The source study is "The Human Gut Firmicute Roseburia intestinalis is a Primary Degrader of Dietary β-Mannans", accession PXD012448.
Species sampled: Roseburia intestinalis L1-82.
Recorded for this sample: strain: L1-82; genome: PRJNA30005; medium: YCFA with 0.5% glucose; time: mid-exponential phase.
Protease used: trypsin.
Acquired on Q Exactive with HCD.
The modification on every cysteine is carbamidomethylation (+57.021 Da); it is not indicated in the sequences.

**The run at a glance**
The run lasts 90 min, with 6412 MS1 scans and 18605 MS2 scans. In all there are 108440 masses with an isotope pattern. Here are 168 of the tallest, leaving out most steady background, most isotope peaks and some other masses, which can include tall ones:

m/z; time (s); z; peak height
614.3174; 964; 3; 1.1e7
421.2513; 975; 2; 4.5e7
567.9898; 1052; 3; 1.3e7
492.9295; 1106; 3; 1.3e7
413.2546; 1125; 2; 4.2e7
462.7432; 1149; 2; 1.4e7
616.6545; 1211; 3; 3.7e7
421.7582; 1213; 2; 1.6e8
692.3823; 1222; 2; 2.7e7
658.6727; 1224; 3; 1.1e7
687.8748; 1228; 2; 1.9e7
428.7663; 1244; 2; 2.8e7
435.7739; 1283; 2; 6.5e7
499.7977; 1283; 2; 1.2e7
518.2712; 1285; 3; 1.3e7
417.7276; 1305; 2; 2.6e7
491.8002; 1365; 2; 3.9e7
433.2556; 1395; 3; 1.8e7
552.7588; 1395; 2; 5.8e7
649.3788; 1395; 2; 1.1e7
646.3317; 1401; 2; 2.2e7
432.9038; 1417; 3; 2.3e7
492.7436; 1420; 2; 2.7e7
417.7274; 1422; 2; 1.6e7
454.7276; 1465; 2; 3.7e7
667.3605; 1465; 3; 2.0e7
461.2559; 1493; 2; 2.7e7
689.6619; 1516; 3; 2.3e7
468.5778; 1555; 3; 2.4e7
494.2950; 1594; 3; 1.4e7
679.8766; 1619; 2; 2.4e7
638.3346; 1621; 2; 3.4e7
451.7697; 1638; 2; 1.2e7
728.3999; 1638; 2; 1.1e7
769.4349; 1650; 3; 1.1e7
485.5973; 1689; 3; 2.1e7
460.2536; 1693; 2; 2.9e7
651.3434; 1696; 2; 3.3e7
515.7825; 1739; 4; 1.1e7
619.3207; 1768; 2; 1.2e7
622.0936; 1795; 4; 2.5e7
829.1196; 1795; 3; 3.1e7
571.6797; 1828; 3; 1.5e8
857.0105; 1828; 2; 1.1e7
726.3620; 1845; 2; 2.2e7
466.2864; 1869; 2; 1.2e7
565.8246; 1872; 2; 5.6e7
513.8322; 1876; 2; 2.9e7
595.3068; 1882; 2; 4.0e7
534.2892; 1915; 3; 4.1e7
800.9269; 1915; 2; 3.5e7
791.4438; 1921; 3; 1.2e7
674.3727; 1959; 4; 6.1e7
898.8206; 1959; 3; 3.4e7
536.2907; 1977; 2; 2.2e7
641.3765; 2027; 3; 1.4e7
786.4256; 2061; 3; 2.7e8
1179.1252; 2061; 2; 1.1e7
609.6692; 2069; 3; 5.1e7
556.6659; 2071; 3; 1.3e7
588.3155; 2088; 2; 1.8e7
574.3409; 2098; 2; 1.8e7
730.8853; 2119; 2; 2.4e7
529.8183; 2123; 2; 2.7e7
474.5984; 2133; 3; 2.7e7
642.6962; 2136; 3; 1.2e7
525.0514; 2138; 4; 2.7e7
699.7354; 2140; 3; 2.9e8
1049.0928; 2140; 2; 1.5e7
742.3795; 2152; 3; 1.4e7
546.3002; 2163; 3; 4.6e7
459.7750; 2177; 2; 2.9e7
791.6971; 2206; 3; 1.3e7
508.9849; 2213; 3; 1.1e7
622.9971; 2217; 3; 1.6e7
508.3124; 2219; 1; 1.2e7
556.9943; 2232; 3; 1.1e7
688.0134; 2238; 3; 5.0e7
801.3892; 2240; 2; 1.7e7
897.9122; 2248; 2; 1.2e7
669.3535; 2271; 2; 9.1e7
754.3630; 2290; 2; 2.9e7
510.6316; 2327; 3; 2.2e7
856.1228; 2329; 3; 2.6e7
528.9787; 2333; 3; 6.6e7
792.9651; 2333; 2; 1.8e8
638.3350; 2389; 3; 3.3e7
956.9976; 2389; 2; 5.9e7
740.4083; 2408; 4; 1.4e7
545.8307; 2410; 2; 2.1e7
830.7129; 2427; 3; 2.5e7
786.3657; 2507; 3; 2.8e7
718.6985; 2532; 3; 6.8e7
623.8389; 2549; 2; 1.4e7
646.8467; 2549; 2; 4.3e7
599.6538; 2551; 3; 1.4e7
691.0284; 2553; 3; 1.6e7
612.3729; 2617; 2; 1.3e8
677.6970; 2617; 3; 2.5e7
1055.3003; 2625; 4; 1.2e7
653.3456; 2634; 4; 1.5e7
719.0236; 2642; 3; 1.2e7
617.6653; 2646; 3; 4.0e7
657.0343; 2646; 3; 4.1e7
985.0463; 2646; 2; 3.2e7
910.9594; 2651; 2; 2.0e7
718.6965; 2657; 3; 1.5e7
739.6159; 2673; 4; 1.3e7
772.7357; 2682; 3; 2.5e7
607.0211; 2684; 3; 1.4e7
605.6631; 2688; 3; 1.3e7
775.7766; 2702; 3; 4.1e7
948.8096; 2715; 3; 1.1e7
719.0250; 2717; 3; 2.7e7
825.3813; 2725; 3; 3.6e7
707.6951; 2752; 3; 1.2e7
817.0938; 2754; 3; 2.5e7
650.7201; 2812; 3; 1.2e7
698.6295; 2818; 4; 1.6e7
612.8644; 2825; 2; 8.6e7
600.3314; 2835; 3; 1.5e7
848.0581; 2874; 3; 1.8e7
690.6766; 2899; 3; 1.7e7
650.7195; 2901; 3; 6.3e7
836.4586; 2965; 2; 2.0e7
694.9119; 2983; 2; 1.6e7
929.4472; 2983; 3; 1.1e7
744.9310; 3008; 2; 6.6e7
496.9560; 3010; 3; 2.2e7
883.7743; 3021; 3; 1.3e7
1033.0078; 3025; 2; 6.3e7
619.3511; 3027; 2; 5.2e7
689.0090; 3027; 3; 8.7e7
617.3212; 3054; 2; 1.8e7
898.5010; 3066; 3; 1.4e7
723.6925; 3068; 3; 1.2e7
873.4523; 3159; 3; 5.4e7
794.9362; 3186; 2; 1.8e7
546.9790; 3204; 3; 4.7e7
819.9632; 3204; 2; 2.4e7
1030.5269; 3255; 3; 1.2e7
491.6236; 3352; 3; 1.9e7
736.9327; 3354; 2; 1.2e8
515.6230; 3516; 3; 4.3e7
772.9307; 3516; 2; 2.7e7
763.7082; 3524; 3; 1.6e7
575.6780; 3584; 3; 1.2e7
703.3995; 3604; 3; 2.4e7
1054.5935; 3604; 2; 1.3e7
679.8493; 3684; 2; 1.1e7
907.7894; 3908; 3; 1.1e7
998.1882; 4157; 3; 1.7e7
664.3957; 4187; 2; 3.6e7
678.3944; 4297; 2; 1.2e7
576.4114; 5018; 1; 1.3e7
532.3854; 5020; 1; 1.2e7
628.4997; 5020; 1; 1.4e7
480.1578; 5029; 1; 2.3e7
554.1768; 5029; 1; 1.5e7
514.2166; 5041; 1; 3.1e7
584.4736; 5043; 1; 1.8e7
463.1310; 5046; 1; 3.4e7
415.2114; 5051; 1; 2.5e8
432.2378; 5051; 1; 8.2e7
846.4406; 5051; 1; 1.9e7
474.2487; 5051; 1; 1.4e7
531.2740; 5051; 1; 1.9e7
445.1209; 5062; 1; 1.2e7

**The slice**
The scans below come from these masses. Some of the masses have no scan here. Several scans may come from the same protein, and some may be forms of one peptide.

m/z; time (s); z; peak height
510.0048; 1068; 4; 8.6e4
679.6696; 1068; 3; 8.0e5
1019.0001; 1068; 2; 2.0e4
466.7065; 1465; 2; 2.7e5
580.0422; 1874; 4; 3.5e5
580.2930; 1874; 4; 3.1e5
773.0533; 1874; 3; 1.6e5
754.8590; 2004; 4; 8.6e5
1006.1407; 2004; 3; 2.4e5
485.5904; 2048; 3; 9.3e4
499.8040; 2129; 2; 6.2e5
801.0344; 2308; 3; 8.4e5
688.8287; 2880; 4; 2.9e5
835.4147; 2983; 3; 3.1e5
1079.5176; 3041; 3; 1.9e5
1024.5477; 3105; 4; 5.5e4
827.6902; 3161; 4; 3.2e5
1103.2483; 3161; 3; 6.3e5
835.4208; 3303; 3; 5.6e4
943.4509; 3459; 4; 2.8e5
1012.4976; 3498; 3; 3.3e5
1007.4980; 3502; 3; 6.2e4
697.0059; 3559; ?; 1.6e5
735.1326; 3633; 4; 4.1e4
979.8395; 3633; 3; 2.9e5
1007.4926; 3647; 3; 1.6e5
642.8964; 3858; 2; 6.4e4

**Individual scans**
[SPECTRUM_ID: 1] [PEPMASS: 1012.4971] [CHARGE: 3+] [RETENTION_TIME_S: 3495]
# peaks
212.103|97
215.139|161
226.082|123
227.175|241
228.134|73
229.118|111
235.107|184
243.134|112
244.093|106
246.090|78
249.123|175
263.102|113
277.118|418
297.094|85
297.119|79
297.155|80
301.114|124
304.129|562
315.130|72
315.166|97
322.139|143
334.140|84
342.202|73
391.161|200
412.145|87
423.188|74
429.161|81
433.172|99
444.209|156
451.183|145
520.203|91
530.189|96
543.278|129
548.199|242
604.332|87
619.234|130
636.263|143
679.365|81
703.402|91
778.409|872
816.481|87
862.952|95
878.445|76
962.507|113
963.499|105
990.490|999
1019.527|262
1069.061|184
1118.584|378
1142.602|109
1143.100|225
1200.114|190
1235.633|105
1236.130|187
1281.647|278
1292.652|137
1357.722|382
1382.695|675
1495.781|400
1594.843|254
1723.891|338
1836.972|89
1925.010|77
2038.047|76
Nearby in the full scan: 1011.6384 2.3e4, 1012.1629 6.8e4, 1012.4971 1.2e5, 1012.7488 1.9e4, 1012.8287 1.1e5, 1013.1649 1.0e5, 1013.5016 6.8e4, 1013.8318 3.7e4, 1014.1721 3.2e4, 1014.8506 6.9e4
Labelled peaks:
778.41 y6
990.49 y8
1118.58 y9
1281.65 y10
1382.70 y11
1495.78 y12
1594.84 y13
1723.89 y14
1836.97 y15
962.51 y16(2+)
2038.05 y17
1019.53 y17(2+)
1069.06 y18(2+)
1142.60 y19(2+)
1200.11 y20(2+)
1235.63 y21(2+)
1292.65 y22(2+)
322.14 b3
451.18 b4
636.26 b6
342.20 y3-H2O
304.13 b3-H2O
433.17 b4-H2O
548.20 b5-NH3
619.23 b6-NH3
423.19 a4
215.14 internal IT
226.08 internal EN-H2O
229.12 internal EV
235.11 internal SF
243.13 internal IE
244.09 internal EN
249.12 internal FE-CO
263.10 internal DF
277.12 internal FE
297.12 internal ENA-H2O
297.16 internal NSI-H2O
301.11 internal NAD
315.13 internal ENA
315.17 internal NSI
334.14 internal ADF
391.16 internal FEN
444.21 internal NSIE
1143.10 y19(2+) isotope
1236.13 y21(2+) isotope
Assignment: SSFENADFVNSIEVITYKPDFRDEVI picked at isotope +1 (0.90)

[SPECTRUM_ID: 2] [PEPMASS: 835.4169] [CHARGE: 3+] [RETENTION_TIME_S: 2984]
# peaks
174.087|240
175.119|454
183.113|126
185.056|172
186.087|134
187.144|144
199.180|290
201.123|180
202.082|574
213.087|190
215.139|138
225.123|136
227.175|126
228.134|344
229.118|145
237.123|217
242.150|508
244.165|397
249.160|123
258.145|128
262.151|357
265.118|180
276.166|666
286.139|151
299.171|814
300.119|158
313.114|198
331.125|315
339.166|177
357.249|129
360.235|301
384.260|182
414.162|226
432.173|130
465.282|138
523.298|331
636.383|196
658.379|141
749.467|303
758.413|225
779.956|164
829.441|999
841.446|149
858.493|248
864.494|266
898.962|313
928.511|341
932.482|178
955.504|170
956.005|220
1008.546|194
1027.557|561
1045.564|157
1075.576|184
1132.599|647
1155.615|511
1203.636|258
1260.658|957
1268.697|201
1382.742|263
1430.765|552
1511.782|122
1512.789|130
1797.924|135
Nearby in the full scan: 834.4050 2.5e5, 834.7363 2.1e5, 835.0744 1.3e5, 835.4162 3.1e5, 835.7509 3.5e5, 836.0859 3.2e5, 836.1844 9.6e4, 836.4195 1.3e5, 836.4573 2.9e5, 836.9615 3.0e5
Labelled peaks:
175.12 y1
360.24 y3
523.30 y4
262.15 y4(2+)
636.38 y5
749.47 y6
864.49 y7
1027.56 y8
1155.62 y9
1268.70 y10
1382.74 y11
1511.78 y12
841.45 y14(2+)
898.96 y15(2+)
955.50 y16(2+)
202.08 b2
331.13 b3
432.17 b4
185.06 b2-NH3
313.11 b3-H2O
414.16 b4-H2O
174.09 a2
286.14 internal LN[+0.9840]G
956.01 y16(2+) isotope
1512.79 y12 isotope
Assignment: NSETYLN[+0.9840]GLENLQYDLLYGKR (0.99)
Protein: Arylsulfatase (ROSINTL182_07098, C7GB14)

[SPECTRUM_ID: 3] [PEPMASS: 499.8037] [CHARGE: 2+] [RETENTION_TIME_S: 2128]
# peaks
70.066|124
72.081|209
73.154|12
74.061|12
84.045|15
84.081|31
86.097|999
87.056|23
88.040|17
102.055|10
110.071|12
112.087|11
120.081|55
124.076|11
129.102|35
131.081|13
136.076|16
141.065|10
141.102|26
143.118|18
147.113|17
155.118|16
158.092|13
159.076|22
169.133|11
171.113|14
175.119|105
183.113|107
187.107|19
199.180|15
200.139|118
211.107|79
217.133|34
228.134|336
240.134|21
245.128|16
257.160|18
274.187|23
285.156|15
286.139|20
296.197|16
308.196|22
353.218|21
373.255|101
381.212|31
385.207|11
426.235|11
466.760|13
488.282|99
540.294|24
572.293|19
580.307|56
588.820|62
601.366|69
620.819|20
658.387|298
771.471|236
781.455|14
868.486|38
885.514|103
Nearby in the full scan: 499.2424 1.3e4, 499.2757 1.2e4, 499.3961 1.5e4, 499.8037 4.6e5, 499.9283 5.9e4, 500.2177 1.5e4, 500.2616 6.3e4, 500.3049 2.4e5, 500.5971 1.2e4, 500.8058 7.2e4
Labelled peaks:
175.12 y1
274.19 y2
373.26 y3
488.28 y4
601.37 y5
658.39 y6
771.47 y7
885.51 y8
228.13 b2
158.09 y1-NH3
257.16 y2-NH3
868.49 y8-NH3
211.11 b2-NH3
381.21 b4-NH3
200.14 a2
143.12 internal LG-CO
171.11 internal LG
285.16 internal NLG
286.14 internal GLD
385.21 internal GLDV
72.08 imm. V
86.10 imm. L/I
87.06 imm. N
88.04 imm. D
112.09 imm. R-NH3
Assignment: INLGLDVVR (0.99)
Protein: 4-diphosphocytidyl-2-C-methyl-D-erythritol kinase (ispE, C7G764)

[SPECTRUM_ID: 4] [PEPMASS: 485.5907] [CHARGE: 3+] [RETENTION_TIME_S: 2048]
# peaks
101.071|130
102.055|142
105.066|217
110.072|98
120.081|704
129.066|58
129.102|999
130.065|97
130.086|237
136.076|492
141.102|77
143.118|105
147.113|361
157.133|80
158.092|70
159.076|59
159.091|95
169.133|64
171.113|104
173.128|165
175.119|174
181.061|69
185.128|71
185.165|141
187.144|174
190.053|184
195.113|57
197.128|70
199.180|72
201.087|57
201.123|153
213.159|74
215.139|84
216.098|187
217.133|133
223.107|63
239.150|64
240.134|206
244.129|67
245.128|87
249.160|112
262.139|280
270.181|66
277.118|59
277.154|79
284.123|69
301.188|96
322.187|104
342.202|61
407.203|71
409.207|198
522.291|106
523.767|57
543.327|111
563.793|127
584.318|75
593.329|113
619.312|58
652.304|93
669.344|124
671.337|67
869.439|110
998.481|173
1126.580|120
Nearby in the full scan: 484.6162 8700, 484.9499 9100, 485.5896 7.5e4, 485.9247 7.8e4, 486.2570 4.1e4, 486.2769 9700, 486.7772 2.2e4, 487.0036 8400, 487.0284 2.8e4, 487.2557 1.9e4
Labelled peaks:
147.11 y1
262.14 y2
409.21 y3
522.29 y4
593.33 y5
869.44 y7
998.48 y8
1126.58 y9
563.79 y9(2+)
671.34 y11(2+)
201.12 b2
129.10 y1-H2O
130.09 y1-NH3
244.13 y2-H2O
619.31 y10-NH3(2+)
173.13 a2
301.19 a3
101.07 imm. Q
102.06 imm. E
120.08 imm. F
Assignment: ISQKEFEALFDK (0.99)
Protein: ATP-dependent zinc metalloprotease FtsH (hflB, C7G8G4)

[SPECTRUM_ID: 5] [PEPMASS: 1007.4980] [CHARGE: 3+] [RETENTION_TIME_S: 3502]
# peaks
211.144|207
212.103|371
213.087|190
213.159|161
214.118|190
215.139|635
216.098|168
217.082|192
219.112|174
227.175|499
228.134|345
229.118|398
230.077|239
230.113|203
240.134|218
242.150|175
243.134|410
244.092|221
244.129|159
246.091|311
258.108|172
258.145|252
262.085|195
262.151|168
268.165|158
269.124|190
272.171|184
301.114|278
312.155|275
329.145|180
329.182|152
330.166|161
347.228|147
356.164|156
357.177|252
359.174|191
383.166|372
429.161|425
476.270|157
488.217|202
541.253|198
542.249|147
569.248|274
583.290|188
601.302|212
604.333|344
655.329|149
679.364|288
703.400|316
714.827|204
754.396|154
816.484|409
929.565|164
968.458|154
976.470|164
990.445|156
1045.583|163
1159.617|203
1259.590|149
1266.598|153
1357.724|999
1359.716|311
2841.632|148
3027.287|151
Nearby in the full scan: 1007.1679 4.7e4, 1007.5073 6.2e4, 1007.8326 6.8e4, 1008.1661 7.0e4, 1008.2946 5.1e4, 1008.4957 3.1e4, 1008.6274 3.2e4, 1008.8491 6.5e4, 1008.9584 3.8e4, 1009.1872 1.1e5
Labelled peaks:
347.23 y3
476.27 y4
604.33 y5
703.40 y6
816.48 y7
929.57 y8
1159.62 y10
1357.72 y12
679.36 y12(2+)
243.13 b2
488.22 b4
601.30 b5
356.16 b3-H2O
583.29 b5-H2O
215.14 a2
269.12 internal PNG
312.16 internal ETV-H2O
329.18 internal NIT
330.17 internal ETV
357.18 internal VQE
359.17 internal LMN
383.17 internal PNGN
429.16 internal PTDD
542.25 internal PTDDI
569.25 internal PNGNW
655.33 internal PTDDIL
Assignment: ELMNITQYTPNGNWPTDDILVQETVK picked at isotope +1 (0.55); ELMNITQYTPN[+0.9840]GNWPTDDILVQETVK (0.25); ELMNITQYTPNGN[+0.9840]WPTDDILVQETVK (0.05)
Protein: Arylsulfatase (ROSINTL182_07098, C7GB14)

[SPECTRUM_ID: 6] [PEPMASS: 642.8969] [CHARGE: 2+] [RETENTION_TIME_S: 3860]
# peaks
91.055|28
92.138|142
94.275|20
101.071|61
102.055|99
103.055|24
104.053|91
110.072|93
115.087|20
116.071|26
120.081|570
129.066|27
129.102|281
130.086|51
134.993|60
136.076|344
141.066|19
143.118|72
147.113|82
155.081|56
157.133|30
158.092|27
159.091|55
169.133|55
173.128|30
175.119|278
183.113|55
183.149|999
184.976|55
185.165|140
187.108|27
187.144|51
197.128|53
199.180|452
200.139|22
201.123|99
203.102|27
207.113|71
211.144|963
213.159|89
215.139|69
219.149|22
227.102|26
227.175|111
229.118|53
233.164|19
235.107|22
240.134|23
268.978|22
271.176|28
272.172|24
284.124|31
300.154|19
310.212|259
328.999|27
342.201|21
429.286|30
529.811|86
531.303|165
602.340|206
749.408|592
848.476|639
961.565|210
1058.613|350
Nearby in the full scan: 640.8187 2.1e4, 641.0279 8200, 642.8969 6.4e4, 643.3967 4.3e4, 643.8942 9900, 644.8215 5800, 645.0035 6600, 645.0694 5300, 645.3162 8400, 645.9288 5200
Labelled peaks:
175.12 y1
531.30 y4
602.34 y5
749.41 y6
848.48 y7
961.57 y8
1058.61 y9
529.81 y9(2+)
227.18 b2
158.09 y1-NH3
271.18 y2-NH3
199.18 a2
101.07 internal AG-CO
129.07 internal AG
183.15 internal IP-CO
185.17 internal LV-CO
211.14 internal IP
213.16 internal LV
310.21 internal PLV
120.08 imm. F
159.09 imm. W
Assignment: LIPLVFAGWLR (0.99)
Protein: Mannitol dehydrogenase domain protein (por_3, C7G8X4)

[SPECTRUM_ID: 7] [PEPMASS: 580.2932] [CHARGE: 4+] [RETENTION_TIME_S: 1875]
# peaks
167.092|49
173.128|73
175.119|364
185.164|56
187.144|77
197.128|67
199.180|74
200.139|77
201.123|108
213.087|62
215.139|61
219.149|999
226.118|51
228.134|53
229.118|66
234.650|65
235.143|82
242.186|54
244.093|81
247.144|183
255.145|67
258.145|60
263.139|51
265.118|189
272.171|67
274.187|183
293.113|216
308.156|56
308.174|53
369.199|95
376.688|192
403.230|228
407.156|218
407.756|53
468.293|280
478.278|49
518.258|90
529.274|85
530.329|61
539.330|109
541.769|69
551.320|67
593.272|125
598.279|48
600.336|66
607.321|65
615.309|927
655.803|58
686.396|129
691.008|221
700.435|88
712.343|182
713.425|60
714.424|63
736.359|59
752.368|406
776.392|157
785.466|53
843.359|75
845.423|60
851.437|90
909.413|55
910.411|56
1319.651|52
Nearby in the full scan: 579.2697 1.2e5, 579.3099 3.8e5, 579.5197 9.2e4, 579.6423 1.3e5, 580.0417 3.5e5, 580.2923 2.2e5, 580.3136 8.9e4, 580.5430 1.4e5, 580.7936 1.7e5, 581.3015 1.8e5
Labelled peaks:
175.12 y1
403.23 y3
518.26 y4
615.31 y5
308.16 y5(2+)
752.37 y6
376.69 y6(2+)
851.44 y7
655.80 y11(2+)
712.34 y12(2+)
776.39 y13(2+)
691.01 y17(3+)
247.14 b2
219.15 a2
173.13 internal TV-CO
200.14 internal NL-CO
201.12 internal TV
213.09 internal PD
228.13 internal NL
229.12 internal LD
235.14 internal VY-CO
242.19 internal LK
244.09 internal EN
263.14 internal VY
265.12 internal YE-CO
293.11 internal YE
407.16 internal YEN
Assignment: FVYENLKLDENTVHPDIDR picked at isotope +1 (0.95); FVYEN[+0.9840]LKLDENTVHPDIDR (0.05)
Protein: 4-diphosphocytidyl-2-C-methyl-D-erythritol kinase (ispE, C7G764)

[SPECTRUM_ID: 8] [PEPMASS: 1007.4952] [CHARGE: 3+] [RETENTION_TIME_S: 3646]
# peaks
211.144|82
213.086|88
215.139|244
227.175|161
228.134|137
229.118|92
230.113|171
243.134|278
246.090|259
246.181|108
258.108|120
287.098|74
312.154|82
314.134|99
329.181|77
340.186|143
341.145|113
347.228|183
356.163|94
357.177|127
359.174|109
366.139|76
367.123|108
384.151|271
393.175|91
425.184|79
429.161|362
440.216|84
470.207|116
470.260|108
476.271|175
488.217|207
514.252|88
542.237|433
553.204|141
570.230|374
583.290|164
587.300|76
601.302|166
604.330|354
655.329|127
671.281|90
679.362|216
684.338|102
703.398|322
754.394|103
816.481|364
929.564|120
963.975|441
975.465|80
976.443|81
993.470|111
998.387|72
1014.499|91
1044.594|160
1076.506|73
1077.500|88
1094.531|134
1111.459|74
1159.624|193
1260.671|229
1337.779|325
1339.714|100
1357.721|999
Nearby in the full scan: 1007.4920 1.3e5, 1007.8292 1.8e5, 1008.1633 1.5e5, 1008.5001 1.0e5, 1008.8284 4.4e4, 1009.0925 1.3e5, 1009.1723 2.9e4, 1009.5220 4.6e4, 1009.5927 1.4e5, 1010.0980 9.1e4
Labelled peaks:
246.18 y2
347.23 y3
476.27 y4
604.33 y5
703.40 y6
816.48 y7
929.56 y8
1044.59 y9
1159.62 y10
1260.67 y11
1357.72 y12
679.36 y12(2+)
963.98 y17(2+)
1014.50 y18(2+)
243.13 b2
488.22 b4
601.30 b5
993.47 b8
587.30 y5-NH3
1339.71 y12-H2O
356.16 b3-H2O
470.21 b4-H2O
583.29 b5-H2O
684.34 b6-H2O
975.47 b8-H2O
976.44 b8-NH3
1076.51 b9-H2O
1077.50 b9-NH3
215.14 a2
213.09 internal PN[+0.9840]
227.18 internal IL
228.13 internal NI
229.12 internal DI
230.11 internal TQ
246.09 internal MN
258.11 internal QE
287.10 internal N[+0.9840]GN
314.13 internal TPN[+0.9840]
329.18 internal NIT
357.18 internal VQE
359.17 internal LMN
384.15 internal PN[+0.9840]GN
393.18 internal TQY
429.16 internal PTDD
470.26 internal LVQE
570.23 internal PN[+0.9840]GNW
655.33 internal PTDDIL
Assignment: ELMNITQYTPN[+0.9840]GNWPTDDILVQETVK (0.75); ELMNITQYTPNGN[+0.9840]WPTDDILVQETVK (0.15)
Protein: Arylsulfatase (ROSINTL182_07098, C7GB14)

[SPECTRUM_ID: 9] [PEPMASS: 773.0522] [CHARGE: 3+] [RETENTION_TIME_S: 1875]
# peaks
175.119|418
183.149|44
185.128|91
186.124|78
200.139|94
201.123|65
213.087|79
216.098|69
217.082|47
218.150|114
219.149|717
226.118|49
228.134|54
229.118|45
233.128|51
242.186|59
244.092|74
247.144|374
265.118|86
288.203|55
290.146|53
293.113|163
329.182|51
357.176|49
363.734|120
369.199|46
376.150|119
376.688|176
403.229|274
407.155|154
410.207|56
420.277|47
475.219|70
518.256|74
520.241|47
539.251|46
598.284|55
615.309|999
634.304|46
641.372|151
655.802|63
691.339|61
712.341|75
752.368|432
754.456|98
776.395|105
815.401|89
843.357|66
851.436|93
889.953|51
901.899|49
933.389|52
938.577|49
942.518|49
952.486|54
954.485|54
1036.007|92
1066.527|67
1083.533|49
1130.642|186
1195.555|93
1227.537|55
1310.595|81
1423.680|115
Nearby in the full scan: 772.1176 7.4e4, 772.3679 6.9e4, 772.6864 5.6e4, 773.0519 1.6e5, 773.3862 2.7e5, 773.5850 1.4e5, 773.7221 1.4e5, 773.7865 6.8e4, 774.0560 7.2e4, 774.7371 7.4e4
Labelled peaks:
175.12 y1
290.15 y2
403.23 y3
518.26 y4
615.31 y5
752.37 y6
376.69 y6(2+)
851.44 y7
952.49 y8
1066.53 y9
598.28 y10(2+)
1310.60 y11
655.80 y11(2+)
1423.68 y12
712.34 y12(2+)
776.40 y13(2+)
889.95 y15(2+)
954.49 y16(2+)
1036.01 y17(2+)
247.14 b2
410.21 b3
539.25 b4
219.15 a2
200.14 internal NL-CO
201.12 internal TV
213.09 internal PD
216.10 internal NT
228.13 internal NL
229.12 internal LD
242.19 internal LK
244.09 internal EN
265.12 internal YE-CO
293.11 internal YE
357.18 internal ENL
407.16 internal YEN
520.24 internal YENL
Assignment: FVYENLKLDENTVHPDIDR (0.99)
Protein: 4-diphosphocytidyl-2-C-methyl-D-erythritol kinase (ispE, C7G764)

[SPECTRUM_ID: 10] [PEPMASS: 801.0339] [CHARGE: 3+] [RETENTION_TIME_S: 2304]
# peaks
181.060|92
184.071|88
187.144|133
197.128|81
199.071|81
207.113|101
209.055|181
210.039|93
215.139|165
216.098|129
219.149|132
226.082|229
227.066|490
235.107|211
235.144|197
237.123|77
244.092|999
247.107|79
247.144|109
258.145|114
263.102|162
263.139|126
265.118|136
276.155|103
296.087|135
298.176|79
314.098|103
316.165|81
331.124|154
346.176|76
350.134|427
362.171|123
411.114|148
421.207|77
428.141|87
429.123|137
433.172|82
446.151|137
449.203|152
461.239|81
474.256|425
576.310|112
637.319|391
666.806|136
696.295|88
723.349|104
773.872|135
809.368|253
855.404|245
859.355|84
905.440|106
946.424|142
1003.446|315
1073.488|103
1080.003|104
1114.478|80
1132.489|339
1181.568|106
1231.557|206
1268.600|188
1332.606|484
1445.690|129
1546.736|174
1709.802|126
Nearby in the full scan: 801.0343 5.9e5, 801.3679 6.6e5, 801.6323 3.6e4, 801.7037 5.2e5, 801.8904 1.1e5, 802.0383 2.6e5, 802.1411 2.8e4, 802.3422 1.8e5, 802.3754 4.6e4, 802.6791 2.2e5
Labelled peaks:
276.16 y2
474.26 y4
637.32 y5
809.37 y7
946.42 y8
1003.45 y9
1132.49 y10
1231.56 y11
1332.61 y12
666.81 y12(2+)
1445.69 y13
723.35 y13(2+)
1546.74 y14
773.87 y14(2+)
1709.80 y15
855.40 y15(2+)
244.09 b2
331.12 b3
446.15 b4
258.15 y2-H2O
1114.48 y10-H2O
226.08 b2-H2O
227.07 b2-NH3
314.10 b3-NH3
428.14 b4-H2O
429.12 b4-NH3
216.10 a2
187.14 internal TI-CO
197.13 internal TI-H2O
215.14 internal TI
219.15 internal FV-CO
235.11 internal DF-CO
235.14 internal VY-CO
237.12 internal YT-CO
247.11 internal YT-H2O
247.14 internal FV
263.10 internal DF
263.14 internal VY
265.12 internal YT
350.13 internal SDF
362.17 internal DFV
433.17 internal GDYP
449.20 internal SDFV
Assignment: DQSDFVYTITVEGHGDYPTEK (0.99)
Protein: Arylsulfatase (ROSINTL182_07098, C7GB14)

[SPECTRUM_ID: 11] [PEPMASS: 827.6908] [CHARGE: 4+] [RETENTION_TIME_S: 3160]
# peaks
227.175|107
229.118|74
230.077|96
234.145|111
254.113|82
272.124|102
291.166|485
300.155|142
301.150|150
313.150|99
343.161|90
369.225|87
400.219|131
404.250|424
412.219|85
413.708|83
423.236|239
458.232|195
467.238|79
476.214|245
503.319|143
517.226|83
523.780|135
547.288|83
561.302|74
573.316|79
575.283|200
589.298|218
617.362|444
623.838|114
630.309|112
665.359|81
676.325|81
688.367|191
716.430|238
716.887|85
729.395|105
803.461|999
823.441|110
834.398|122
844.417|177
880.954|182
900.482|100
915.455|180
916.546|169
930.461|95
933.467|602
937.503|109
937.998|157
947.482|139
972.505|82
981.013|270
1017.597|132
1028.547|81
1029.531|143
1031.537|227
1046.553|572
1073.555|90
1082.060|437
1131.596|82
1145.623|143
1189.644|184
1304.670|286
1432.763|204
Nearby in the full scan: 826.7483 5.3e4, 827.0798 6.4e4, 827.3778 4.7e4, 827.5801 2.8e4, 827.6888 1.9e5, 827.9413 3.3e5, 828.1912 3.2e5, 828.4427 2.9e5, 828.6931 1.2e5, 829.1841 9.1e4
Labelled peaks:
234.15 y2
291.17 y3
404.25 y4
503.32 y5
617.36 y6
716.43 y7
803.46 y8
916.55 y9
1017.60 y10
1189.64 y12
1304.67 y13
1432.76 y14
716.89 y14(2+)
823.44 y16(2+)
880.95 y17(2+)
937.50 y18(2+)
981.01 y19(2+)
1031.54 y20(2+)
1082.06 y21(2+)
1131.60 y22(2+)
412.22 b4
575.28 b5
688.37 b6
933.47 b9
1046.55 b10
1145.62 b11
972.51 y19-NH3(2+)
1073.56 y21-NH3(2+)
844.42 b8-H2O
915.46 b9-H2O
1028.55 b10-H2O
1029.53 b10-NH3
547.29 a5
229.12 internal LD
230.08 internal DN
301.15 internal KDG
313.15 internal PTN
343.16 internal LDN
400.22 internal VKDG
476.21 internal PTNY
589.30 internal PTNYI
676.33 internal PTNYIS
938.00 y18(2+) isotope
Assignment: VPTNYISSALVTTSLDNVKDGDTISVNVLGSK (0.99)
Protein: Arylsulfatase (ROSINTL182_07098, C7GB14)

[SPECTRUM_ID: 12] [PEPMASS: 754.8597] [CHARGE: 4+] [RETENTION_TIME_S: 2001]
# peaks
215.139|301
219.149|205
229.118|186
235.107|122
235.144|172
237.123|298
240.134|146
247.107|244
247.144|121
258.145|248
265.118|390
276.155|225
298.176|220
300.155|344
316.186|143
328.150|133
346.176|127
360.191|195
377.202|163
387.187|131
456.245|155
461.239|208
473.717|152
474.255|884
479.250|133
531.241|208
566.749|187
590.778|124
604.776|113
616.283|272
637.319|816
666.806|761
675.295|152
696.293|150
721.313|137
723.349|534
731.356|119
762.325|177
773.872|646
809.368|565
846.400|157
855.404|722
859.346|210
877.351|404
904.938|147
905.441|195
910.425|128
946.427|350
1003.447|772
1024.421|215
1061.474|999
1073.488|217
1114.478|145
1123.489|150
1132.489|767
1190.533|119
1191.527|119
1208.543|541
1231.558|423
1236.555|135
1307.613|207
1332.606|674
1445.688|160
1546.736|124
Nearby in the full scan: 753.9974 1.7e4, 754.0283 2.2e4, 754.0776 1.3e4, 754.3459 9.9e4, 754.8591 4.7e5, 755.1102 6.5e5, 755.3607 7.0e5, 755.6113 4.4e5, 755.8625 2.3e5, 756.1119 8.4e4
Relative to scan 10, this peptide measures about 615.33 Da heavier. The peaks in common include scan 10's y11, y12, y12(2+), y13, y13(2+), y14, y14(2+) and y15(2+). Moved by the same mass: scan 10's b4 to 1061.47 (b10 here).
Labelled peaks:
276.16 y2
377.20 y3
474.26 y4
637.32 y5
809.37 y7
946.43 y8
473.72 y8(2+)
1003.45 y9
1132.49 y10
566.75 y10(2+)
1231.56 y11
616.28 y11(2+)
1332.61 y12
666.81 y12(2+)
1445.69 y13
723.35 y13(2+)
1546.74 y14
773.87 y14(2+)
855.40 y15(2+)
904.94 y16(2+)
300.16 b3
387.19 b4
731.36 b7
1061.47 b10
531.24 b10(2+)
1208.54 b11
604.78 b11(2+)
1307.61 b12
258.15 y2-H2O
456.25 y4-H2O
229.12 y4-NH3(2+)
1114.48 y10-H2O
846.40 y15-H2O(2+)
215.14 internal TI
219.15 internal FV-CO
237.12 internal YT-CO
247.11 internal YT-H2O
247.14 internal FV
265.12 internal YT
298.18 internal TIT-H2O
316.19 internal TIT
328.15 internal PTE
479.25 internal YTIT
905.44 y16(2+) isotope
Assignment: ALDSTKDQSDFVYTITVEGHGDYPTEK (0.99)
Protein: Arylsulfatase (ROSINTL182_07098, C7GB14)

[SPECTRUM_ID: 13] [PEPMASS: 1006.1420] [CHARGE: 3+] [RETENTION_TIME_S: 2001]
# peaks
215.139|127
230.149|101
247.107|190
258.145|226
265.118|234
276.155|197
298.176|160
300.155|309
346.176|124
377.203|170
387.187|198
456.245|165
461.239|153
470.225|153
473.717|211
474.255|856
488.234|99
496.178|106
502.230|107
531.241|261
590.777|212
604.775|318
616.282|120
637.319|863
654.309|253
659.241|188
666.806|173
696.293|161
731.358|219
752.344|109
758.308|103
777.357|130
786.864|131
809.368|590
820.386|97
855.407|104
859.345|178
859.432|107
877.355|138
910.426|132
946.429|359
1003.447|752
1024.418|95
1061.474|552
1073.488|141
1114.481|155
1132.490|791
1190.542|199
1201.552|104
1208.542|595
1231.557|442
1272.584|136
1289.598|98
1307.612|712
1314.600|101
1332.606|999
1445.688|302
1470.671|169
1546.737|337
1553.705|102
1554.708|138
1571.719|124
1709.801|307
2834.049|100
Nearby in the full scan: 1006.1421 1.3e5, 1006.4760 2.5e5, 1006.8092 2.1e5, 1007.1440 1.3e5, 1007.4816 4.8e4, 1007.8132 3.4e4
The same neutral mass as scan 12, in a different charge state and at about the same time. The peaks in common include scan 12's y10, y11, y11(2+), y12, y12(2+), y13, y14 and y15(2+).
Labelled peaks:
276.16 y2
377.20 y3
474.26 y4
637.32 y5
752.34 y6
809.37 y7
473.72 y8(2+)
1003.45 y9
502.23 y9(2+)
1132.49 y10
1231.56 y11
616.28 y11(2+)
1332.61 y12
666.81 y12(2+)
1445.69 y13
1546.74 y14
1709.80 y15
855.41 y15(2+)
300.16 b3
387.19 b4
488.23 b5
731.36 b7
1061.47 b10
531.24 b10(2+)
1208.54 b11
604.78 b11(2+)
1307.61 b12
654.31 b12(2+)
1470.67 b13
1571.72 b14
1190.54 b22(2+)
258.15 y2-H2O
456.25 y4-H2O
1114.48 y10-H2O
1314.60 y12-H2O
470.23 b5-H2O
1289.60 b12-H2O
1553.71 b14-H2O
1554.71 b14-NH3
777.36 b14-H2O(2+)
215.14 internal TI
230.15 internal TK
247.11 internal YT-H2O
265.12 internal YT
Assignment: ALDSTKDQSDFVYTITVEGHGDYPTEK (0.99)
Protein: Arylsulfatase (ROSINTL182_07098, C7GB14)

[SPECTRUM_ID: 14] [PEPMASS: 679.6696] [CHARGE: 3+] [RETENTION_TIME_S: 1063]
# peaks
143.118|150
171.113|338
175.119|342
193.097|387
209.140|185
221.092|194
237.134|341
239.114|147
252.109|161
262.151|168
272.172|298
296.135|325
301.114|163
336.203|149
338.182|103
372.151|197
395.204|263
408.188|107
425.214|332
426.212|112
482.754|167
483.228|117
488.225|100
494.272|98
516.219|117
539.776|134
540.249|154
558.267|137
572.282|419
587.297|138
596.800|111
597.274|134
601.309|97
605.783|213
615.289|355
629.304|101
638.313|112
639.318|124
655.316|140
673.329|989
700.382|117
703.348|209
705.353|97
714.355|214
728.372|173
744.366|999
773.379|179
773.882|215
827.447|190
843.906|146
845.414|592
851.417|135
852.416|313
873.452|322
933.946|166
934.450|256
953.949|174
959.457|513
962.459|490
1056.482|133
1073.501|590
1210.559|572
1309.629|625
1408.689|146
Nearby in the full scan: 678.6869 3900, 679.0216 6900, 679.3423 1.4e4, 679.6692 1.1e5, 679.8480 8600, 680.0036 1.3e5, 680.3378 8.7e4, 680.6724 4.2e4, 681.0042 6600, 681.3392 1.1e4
Labelled peaks:
175.12 y1
262.15 y2
425.21 y3
572.28 y4
673.33 y5
744.37 y6
845.41 y7
959.46 y8
1073.50 y9
1210.56 y10
605.78 y10(2+)
1309.63 y11
655.32 y11(2+)
1408.69 y12
773.38 y13(2+)
852.42 y15(2+)
933.95 y16(2+)
962.46 y17(2+)
171.11 b2
629.30 b6
728.37 b7
827.45 b8
482.75 b9(2+)
539.78 b10(2+)
596.80 b11(2+)
408.19 y3-NH3
1056.48 y9-NH3
597.27 y10-NH3(2+)
843.91 y15-NH3(2+)
953.95 y17-NH3(2+)
638.31 b12-H2O(2+)
143.12 a2
601.31 a6
700.38 a7
193.10 internal GY-CO
209.14 internal HV-CO
221.09 internal GY
237.13 internal HV
239.11 internal TH
252.11 internal HN
296.14 internal GTH
336.20 internal HVV
338.18 internal THV
395.20 internal GTHV
773.88 y13(2+) isotope
934.45 y16(2+) isotope
Assignment: IGYGTHVVHNNTATFYSR (0.99)
Protein: Arylsulfatase (ROSINTL182_07098, C7GB14)

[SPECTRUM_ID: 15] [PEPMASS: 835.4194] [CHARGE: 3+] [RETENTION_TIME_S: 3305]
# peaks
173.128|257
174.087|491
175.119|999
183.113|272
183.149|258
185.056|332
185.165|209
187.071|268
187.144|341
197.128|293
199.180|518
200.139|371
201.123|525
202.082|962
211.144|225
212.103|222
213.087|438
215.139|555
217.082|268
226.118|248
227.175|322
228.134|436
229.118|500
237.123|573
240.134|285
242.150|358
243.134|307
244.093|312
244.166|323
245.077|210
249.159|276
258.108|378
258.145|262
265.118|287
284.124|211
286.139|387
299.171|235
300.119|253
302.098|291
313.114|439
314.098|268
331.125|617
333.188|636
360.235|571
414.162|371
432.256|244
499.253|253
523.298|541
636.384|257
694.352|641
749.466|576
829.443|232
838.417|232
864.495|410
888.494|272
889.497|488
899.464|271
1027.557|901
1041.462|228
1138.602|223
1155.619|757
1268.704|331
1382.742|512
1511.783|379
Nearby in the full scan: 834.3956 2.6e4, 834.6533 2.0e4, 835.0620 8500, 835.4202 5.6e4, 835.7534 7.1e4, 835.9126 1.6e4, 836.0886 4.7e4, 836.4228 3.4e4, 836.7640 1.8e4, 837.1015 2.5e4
Same precursor as scan 2, but 5 min later. Shared peaks include that scan's y5, y6, y7, y8, y9, y10, y11 and y12.
Labelled peaks:
175.12 y1
360.24 y3
523.30 y4
636.38 y5
749.47 y6
864.50 y7
1027.56 y8
1155.62 y9
1268.70 y10
1382.74 y11
1511.78 y12
202.08 b2
331.13 b3
185.06 b2-NH3
313.11 b3-H2O
314.10 b3-NH3
414.16 b4-H2O
174.09 a2
286.14 internal LN[+0.9840]G
Assignment: NSETYLN[+0.9840]GLENLQYDLLYGKR (0.70); NSETYLNGLENLQYDLLYGKR picked at isotope +1 (0.15)
Protein: Arylsulfatase (ROSINTL182_07098, C7GB14)

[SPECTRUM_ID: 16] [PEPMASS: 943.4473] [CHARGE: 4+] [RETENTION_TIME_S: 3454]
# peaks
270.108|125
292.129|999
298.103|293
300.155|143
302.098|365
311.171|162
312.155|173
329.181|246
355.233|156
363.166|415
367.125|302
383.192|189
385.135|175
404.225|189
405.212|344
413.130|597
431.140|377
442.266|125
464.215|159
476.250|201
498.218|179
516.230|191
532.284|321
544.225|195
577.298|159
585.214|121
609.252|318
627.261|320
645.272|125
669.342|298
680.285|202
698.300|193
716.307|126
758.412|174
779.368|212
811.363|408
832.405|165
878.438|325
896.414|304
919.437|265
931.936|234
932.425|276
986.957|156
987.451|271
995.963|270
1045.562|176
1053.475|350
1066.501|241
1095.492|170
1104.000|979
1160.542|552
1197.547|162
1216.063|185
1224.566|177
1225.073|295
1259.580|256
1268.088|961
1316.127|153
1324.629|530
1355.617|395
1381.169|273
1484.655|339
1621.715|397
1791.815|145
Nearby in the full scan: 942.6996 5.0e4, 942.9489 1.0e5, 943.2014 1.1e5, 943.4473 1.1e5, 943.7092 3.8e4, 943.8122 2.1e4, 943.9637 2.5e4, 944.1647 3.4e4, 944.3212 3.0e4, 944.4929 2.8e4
Labelled peaks:
404.23 y3
532.28 y4
669.34 y5
832.41 y6
919.44 y7
1066.50 y8
1197.55 y9
1355.62 y11
1484.66 y12
1621.72 y13
811.36 y13(2+)
1791.82 y15
896.41 y15(2+)
931.94 y16(2+)
995.96 y17(2+)
1053.48 y18(2+)
1104.00 y19(2+)
1160.54 y20(2+)
1224.57 y21(2+)
1268.09 y22(2+)
1324.63 y23(2+)
1381.17 y24(2+)
431.14 b4
544.23 b5
645.27 b6
716.31 b7
986.96 y17-H2O(2+)
987.45 y17-NH3(2+)
1095.49 y19-NH3(2+)
1216.06 y21-NH3(2+)
1259.58 y22-NH3(2+)
1316.13 y23-NH3(2+)
298.10 b3-H2O
413.13 b4-H2O
627.26 b6-H2O
698.30 b7-H2O
516.23 a5
292.13 internal YQ
300.16 internal ADL
302.10 internal DAD
311.17 internal LSQ-H2O
329.18 internal LSQ
355.23 internal QLL
363.17 internal AYQ
405.21 internal YQL
442.27 internal QLLS
464.22 internal TAYQ
476.25 internal AYQL
1225.07 y21(2+) isotope
Assignment: EDADLTAYQLLSQITDQAGIHEGTMFSYHQTQR picked at isotope +3 (0.85); EDADLTAYQ[+0.9840]LLSQITDQAGIHEGTMFSYHQTQR picked at isotope +2 (0.15)
Protein: Arylsulfatase (ROSINTL182_07098, C7GB14)

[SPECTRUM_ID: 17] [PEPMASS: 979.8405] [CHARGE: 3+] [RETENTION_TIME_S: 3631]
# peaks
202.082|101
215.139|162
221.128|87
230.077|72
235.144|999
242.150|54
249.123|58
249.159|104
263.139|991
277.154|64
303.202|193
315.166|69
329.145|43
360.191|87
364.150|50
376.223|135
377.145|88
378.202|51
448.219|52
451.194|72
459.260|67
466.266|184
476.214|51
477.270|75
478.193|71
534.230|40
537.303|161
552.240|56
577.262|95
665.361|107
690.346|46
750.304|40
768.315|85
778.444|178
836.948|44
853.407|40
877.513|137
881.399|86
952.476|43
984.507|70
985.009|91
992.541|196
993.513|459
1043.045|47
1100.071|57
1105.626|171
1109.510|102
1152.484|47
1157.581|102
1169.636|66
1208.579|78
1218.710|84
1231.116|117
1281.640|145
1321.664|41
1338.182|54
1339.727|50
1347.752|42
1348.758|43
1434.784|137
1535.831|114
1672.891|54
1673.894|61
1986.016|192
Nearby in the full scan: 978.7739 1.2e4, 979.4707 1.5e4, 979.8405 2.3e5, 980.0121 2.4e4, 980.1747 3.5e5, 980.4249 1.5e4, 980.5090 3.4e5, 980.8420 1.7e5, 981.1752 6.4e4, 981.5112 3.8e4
Labelled peaks:
303.20 y3
466.27 y4
537.30 y5
665.36 y6
778.44 y7
877.51 y8
992.54 y9
1105.63 y10
1218.71 y11
1347.75 y12
1434.78 y13
1535.83 y14
1672.89 y15
836.95 y15(2+)
1986.02 y18
993.51 y18(2+)
1043.05 y19(2+)
1100.07 y20(2+)
1157.58 y21(2+)
1231.12 y22(2+)
1281.64 y23(2+)
1338.18 y24(2+)
263.14 b2
376.22 b3
477.27 b4
853.41 b7
952.48 b8
984.51 y18-H2O(2+)
459.26 b4-H2O
235.14 a2
202.08 internal DN-CO
215.14 internal LT
221.13 internal TF-CO
230.08 internal DN
242.15 internal LQ
249.12 internal TF
249.16 internal YL-CO
277.15 internal YL
329.15 internal DNV
360.19 internal YLT-H2O
364.15 internal TFD
377.15 internal FDN
378.20 internal YLT
451.19 internal PSEH
476.21 internal FDNV
478.19 internal TFDN
552.24 internal PSEHT
985.01 y18-H2O(2+) isotope
1348.76 y12 isotope
1673.89 y15 isotope
Assignment: VYLTFDNVPSEHTSEILDVLQAYGVK (0.99)
Protein: Bifunctional xylanase/deacetylase (RIL182_02157, A0AAQ2UBB8)

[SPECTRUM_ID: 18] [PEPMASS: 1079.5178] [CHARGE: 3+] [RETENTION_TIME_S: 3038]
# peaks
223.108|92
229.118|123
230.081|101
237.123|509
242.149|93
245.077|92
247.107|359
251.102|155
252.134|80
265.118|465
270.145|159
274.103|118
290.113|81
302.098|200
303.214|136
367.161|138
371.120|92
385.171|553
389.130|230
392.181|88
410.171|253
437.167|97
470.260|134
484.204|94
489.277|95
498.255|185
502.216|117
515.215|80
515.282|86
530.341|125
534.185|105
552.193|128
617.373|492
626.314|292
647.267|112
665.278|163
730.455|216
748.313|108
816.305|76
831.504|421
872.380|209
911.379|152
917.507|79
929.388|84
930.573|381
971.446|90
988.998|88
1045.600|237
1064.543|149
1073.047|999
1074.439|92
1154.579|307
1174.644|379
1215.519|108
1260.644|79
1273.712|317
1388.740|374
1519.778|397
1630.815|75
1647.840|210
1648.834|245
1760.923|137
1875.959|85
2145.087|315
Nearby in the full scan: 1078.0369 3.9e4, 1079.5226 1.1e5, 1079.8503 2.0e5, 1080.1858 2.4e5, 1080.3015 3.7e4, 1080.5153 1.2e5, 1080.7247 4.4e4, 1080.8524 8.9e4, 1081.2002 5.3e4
Labelled peaks:
303.21 y2
530.34 y4
617.37 y5
730.46 y6
831.50 y7
930.57 y8
1045.60 y9
1174.64 y10
1273.71 y11
1388.74 y12
1519.78 y13
1647.84 y14
1760.92 y15
1875.96 y16
989.00 y17(2+)
2145.09 y19
1073.05 y19(2+)
1154.58 y20(2+)
265.12 b2
515.22 b4
816.31 b7
929.39 b8
1630.82 y14-NH3
1064.54 y19-NH3(2+)
247.11 b2-H2O
410.17 b3-H2O
911.38 b8-H2O
1074.44 b9-H2O
237.12 a2
223.11 internal YS-CO
229.12 internal DL
242.15 internal LQ
245.08 internal ED
251.10 internal YS
252.13 internal PAT-H2O
270.15 internal PAT
274.10 internal SGE
302.10 internal GED
385.17 internal PATD
389.13 internal SGED
392.18 internal DLY
437.17 internal YSGE
498.26 internal PATDL
626.31 internal PATDLQ
1648.83 y14 isotope
Assignment: YTYSGEDLYPATDLQMDVEDVTISNIRK (0.70); YTYSGEDLYPATDLQMDVEDVTISNLRK (0.25)
Protein: Arylsulfatase (ROSINTL182_07098, C7GB14)

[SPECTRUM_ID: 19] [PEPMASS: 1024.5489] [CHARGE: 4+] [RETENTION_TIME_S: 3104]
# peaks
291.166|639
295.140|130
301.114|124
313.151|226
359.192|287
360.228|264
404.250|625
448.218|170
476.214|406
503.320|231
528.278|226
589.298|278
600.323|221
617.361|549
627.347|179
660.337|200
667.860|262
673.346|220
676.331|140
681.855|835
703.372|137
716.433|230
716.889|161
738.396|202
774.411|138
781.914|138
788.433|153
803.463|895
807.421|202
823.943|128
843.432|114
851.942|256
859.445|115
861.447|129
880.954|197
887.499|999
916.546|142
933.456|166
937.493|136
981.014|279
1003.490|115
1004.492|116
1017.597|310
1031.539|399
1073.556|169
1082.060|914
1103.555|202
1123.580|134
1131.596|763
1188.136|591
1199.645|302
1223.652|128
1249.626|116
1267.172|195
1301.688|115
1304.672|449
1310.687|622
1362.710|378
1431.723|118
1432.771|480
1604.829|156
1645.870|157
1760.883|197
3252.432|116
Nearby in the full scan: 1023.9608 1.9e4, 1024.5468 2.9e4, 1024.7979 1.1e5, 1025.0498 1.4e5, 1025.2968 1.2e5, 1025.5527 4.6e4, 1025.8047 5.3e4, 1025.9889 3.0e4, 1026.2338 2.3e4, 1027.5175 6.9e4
Relative to scan 11, this peptide measures about 787.43 Da heavier. The peaks in common include that scan's y14, y14(2+), y17(2+), y18(2+), y19(2+), y20(2+), y21(2+) and y22(2+). Moved by the same mass: that scan's b4 to 1199.65 (b11 here), b5 to 1362.71 (b12 here).
Labelled peaks:
291.17 y3
404.25 y4
503.32 y5
617.36 y6
716.43 y7
803.46 y8
916.55 y9
1017.60 y10
1304.67 y13
1432.77 y14
716.89 y14(2+)
1645.87 y16
1760.88 y17
880.95 y17(2+)
937.49 y18(2+)
981.01 y19(2+)
1031.54 y20(2+)
1082.06 y21(2+)
1131.60 y22(2+)
1188.14 y23(2+)
1223.65 y24(2+)
1267.17 y25(2+)
1310.69 y26(2+)
1604.83 y31(2+)
360.23 b3
660.34 b6
788.43 b7
887.50 b8
1199.65 b11
600.32 b11(2+)
1362.71 b12
681.86 b12(2+)
738.40 b13(2+)
781.91 b14(2+)
1073.56 y21-NH3(2+)
1301.69 y26-H2O(2+)
673.35 b12-NH3(2+)
851.94 b16-H2O(2+)
295.14 internal PTN-H2O
301.11 internal NGE
313.15 internal PTN
359.19 internal ISSA
476.21 internal PTNY
589.30 internal PTNYI
676.33 internal PTNYIS
Assignment: IFVNGEKVPTNYISSALVTTSLDNVKDGDTISVNVLGSK (0.99)
Protein: Arylsulfatase (ROSINTL182_07098, C7GB14)

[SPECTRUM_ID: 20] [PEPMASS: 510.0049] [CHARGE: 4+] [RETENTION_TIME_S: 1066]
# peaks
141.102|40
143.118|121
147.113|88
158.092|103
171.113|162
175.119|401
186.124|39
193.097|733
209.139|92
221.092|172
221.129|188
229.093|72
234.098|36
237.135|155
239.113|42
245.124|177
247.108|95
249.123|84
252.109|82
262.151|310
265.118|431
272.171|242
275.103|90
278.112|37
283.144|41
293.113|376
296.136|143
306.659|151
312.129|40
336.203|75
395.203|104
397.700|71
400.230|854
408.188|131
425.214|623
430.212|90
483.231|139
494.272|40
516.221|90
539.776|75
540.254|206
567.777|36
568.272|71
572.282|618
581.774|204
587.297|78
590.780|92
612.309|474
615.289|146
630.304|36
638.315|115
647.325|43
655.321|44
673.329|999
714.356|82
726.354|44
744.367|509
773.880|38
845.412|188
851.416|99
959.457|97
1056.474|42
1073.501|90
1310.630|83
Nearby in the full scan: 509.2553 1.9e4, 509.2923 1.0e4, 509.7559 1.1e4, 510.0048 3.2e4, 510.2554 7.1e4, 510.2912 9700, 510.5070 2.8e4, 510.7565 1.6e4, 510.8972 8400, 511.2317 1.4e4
The same neutral mass as scan 14, at another charge and at about the same time. Recurring here: scan 14's y3, y4, y5, y6, y7, y8, y9 and y11(2+).
Labelled peaks:
175.12 y1
262.15 y2
425.21 y3
572.28 y4
673.33 y5
744.37 y6
845.41 y7
959.46 y8
1073.50 y9
655.32 y11(2+)
171.11 b2
539.78 b10(2+)
647.33 b12(2+)
158.09 y1-NH3
245.12 y2-NH3
408.19 y3-NH3
726.35 y6-H2O
1056.47 y9-NH3
638.32 b12-H2O(2+)
143.12 a2
193.10 internal GY-CO
209.14 internal HV-CO
221.09 internal GY
221.13 internal TF-CO
229.09 internal NN
237.14 internal HV
239.11 internal TH
249.12 internal TF
252.11 internal HN
278.11 internal GYG
296.14 internal GTH
336.20 internal HVV
395.20 internal GTHV
Assignment: IGYGTHVVHNNTATFYSR (0.99)
Protein: Arylsulfatase (ROSINTL182_07098, C7GB14)

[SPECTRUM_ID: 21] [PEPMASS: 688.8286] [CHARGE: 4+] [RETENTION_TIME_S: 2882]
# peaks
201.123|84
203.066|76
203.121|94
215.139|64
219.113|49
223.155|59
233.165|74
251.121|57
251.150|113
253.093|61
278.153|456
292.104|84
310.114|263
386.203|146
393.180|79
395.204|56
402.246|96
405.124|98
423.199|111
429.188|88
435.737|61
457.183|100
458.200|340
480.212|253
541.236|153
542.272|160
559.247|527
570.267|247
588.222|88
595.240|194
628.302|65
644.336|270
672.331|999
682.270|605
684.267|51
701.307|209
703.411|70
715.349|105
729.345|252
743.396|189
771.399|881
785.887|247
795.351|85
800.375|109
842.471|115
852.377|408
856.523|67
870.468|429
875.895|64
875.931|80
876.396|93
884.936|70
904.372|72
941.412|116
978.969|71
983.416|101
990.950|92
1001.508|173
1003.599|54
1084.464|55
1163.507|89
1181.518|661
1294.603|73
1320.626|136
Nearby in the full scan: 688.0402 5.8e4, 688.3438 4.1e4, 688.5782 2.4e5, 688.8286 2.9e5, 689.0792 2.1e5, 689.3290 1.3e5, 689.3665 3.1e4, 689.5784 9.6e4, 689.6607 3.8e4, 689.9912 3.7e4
Labelled peaks:
278.15 y2
393.18 y3
480.21 y4
595.24 y5
682.27 y6
795.35 y7
852.38 y8
983.42 y9
1084.46 y10
1181.52 y11
1294.60 y12
875.90 y16(2+)
941.41 y17(2+)
990.95 y18(2+)
458.20 b4
559.25 b5
672.33 b6
771.40 b7
386.20 b7(2+)
870.47 b8
435.74 b8(2+)
1001.51 b9
1320.63 b12
729.35 b13(2+)
785.89 b14(2+)
884.94 b16(2+)
978.97 b18(2+)
1163.51 y11-H2O
541.24 b5-H2O
875.93 b16-H2O(2+)
644.34 a6
842.47 a8
201.12 internal LS
203.07 internal SD
215.14 internal TI
223.16 internal HL-CO
251.15 internal HL
253.09 internal DH
310.11 internal GDH
405.12 internal SDSD
423.20 internal GDHL
457.18 internal FGDH
876.40 y16(2+) isotope
Assignment: RGEDTIVVMFGDHLPTMGLSDSDMK picked at isotope +1 (0.99)
Protein: Arylsulfatase (ROSINTL182_07098, C7GB14)

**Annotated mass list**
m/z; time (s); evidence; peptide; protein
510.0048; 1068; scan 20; IGYGTHVVHNNTATFYSR; Arylsulfatase (C7GB14)
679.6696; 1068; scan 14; IGYGTHVVHNNTATFYSR; Arylsulfatase (C7GB14)
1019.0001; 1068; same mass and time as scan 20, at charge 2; IGYGTHVVHNNTATFYSR; Arylsulfatase (C7GB14)
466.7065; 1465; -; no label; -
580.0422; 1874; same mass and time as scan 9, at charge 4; FVYENLKLDENTVHPDIDR; ispE
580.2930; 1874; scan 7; FVYENLKLDENTVHPDIDR picked at isotope +1; ispE
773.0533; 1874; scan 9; FVYENLKLDENTVHPDIDR; ispE
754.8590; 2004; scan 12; ALDSTKDQSDFVYTITVEGHGDYPTEK; Arylsulfatase (C7GB14)
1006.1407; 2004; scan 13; ALDSTKDQSDFVYTITVEGHGDYPTEK; Arylsulfatase (C7GB14)
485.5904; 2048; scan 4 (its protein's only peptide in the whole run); ISQKEFEALFDK; hflB (rests on one peptide)
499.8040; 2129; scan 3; INLGLDVVR; ispE
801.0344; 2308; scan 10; DQSDFVYTITVEGHGDYPTEK; Arylsulfatase (C7GB14)
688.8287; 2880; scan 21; RGEDTIVVMFGDHLPTMGLSDSDMK picked at isotope +1; Arylsulfatase (C7GB14)
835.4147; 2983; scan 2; NSETYLN[+0.9840]GLENLQYDLLYGKR; Arylsulfatase (C7GB14)
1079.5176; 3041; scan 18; YTYSGEDLYPATDLQMDVEDVTISNIRK (I or L uncertain); Arylsulfatase (C7GB14)
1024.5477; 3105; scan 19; IFVNGEKVPTNYISSALVTTSLDNVKDGDTISVNVLGSK; Arylsulfatase (C7GB14)
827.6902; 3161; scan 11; VPTNYISSALVTTSLDNVKDGDTISVNVLGSK; Arylsulfatase (C7GB14)
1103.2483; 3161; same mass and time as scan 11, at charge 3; VPTNYISSALVTTSLDNVKDGDTISVNVLGSK; Arylsulfatase (C7GB14)
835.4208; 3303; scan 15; NSETYLN[+0.9840]GLENLQYDLLYGKR (uncertain); Arylsulfatase (C7GB14)
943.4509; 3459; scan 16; EDADLTAYQLLSQITDQAGIHEGTMFSYHQTQR picked at isotope +3; Arylsulfatase (C7GB14)
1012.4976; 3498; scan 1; SSFENADFVNSIEVITYKPDFRDEVI picked at isotope +1; -
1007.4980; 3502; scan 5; ELMNITQYTPNGNWPTDDILVQETVK picked at isotope +1 (uncertain); Arylsulfatase (C7GB14)
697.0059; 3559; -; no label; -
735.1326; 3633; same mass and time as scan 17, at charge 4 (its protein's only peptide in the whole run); VYLTFDNVPSEHTSEILDVLQAYGVK; Bifunctional xylanase/deacetylase (A0AAQ2UBB8) (rests on one peptide)
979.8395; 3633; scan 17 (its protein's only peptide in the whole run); VYLTFDNVPSEHTSEILDVLQAYGVK; Bifunctional xylanase/deacetylase (A0AAQ2UBB8) (rests on one peptide)
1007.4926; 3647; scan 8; ELMNITQYTPN[+0.9840]GNWPTDDILVQETVK (uncertain); Arylsulfatase (C7GB14)
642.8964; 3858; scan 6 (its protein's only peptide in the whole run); LIPLVFAGWLR; Mannitol dehydrogenase domain protein (C7G8X4) (rests on one peptide)

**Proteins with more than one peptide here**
- Scans 2, 5, 8, 10, 11, 12, 13, 14, 15, 16, 18, 19, 20 and 21: 10 peptides of Arylsulfatase (ROSINTL182_07098, C7GB14). These scans cover residues 370-387, 403-455, 500-524, 544-625 and 645-683 of its 811 residues.
- Scans 3, 7 and 9: 2 peptides of 4-diphosphocytidyl-2-C-methyl-D-erythritol kinase (ispE, C7G764). These scans cover residues 15-23 and 182-200 of its 292 residues.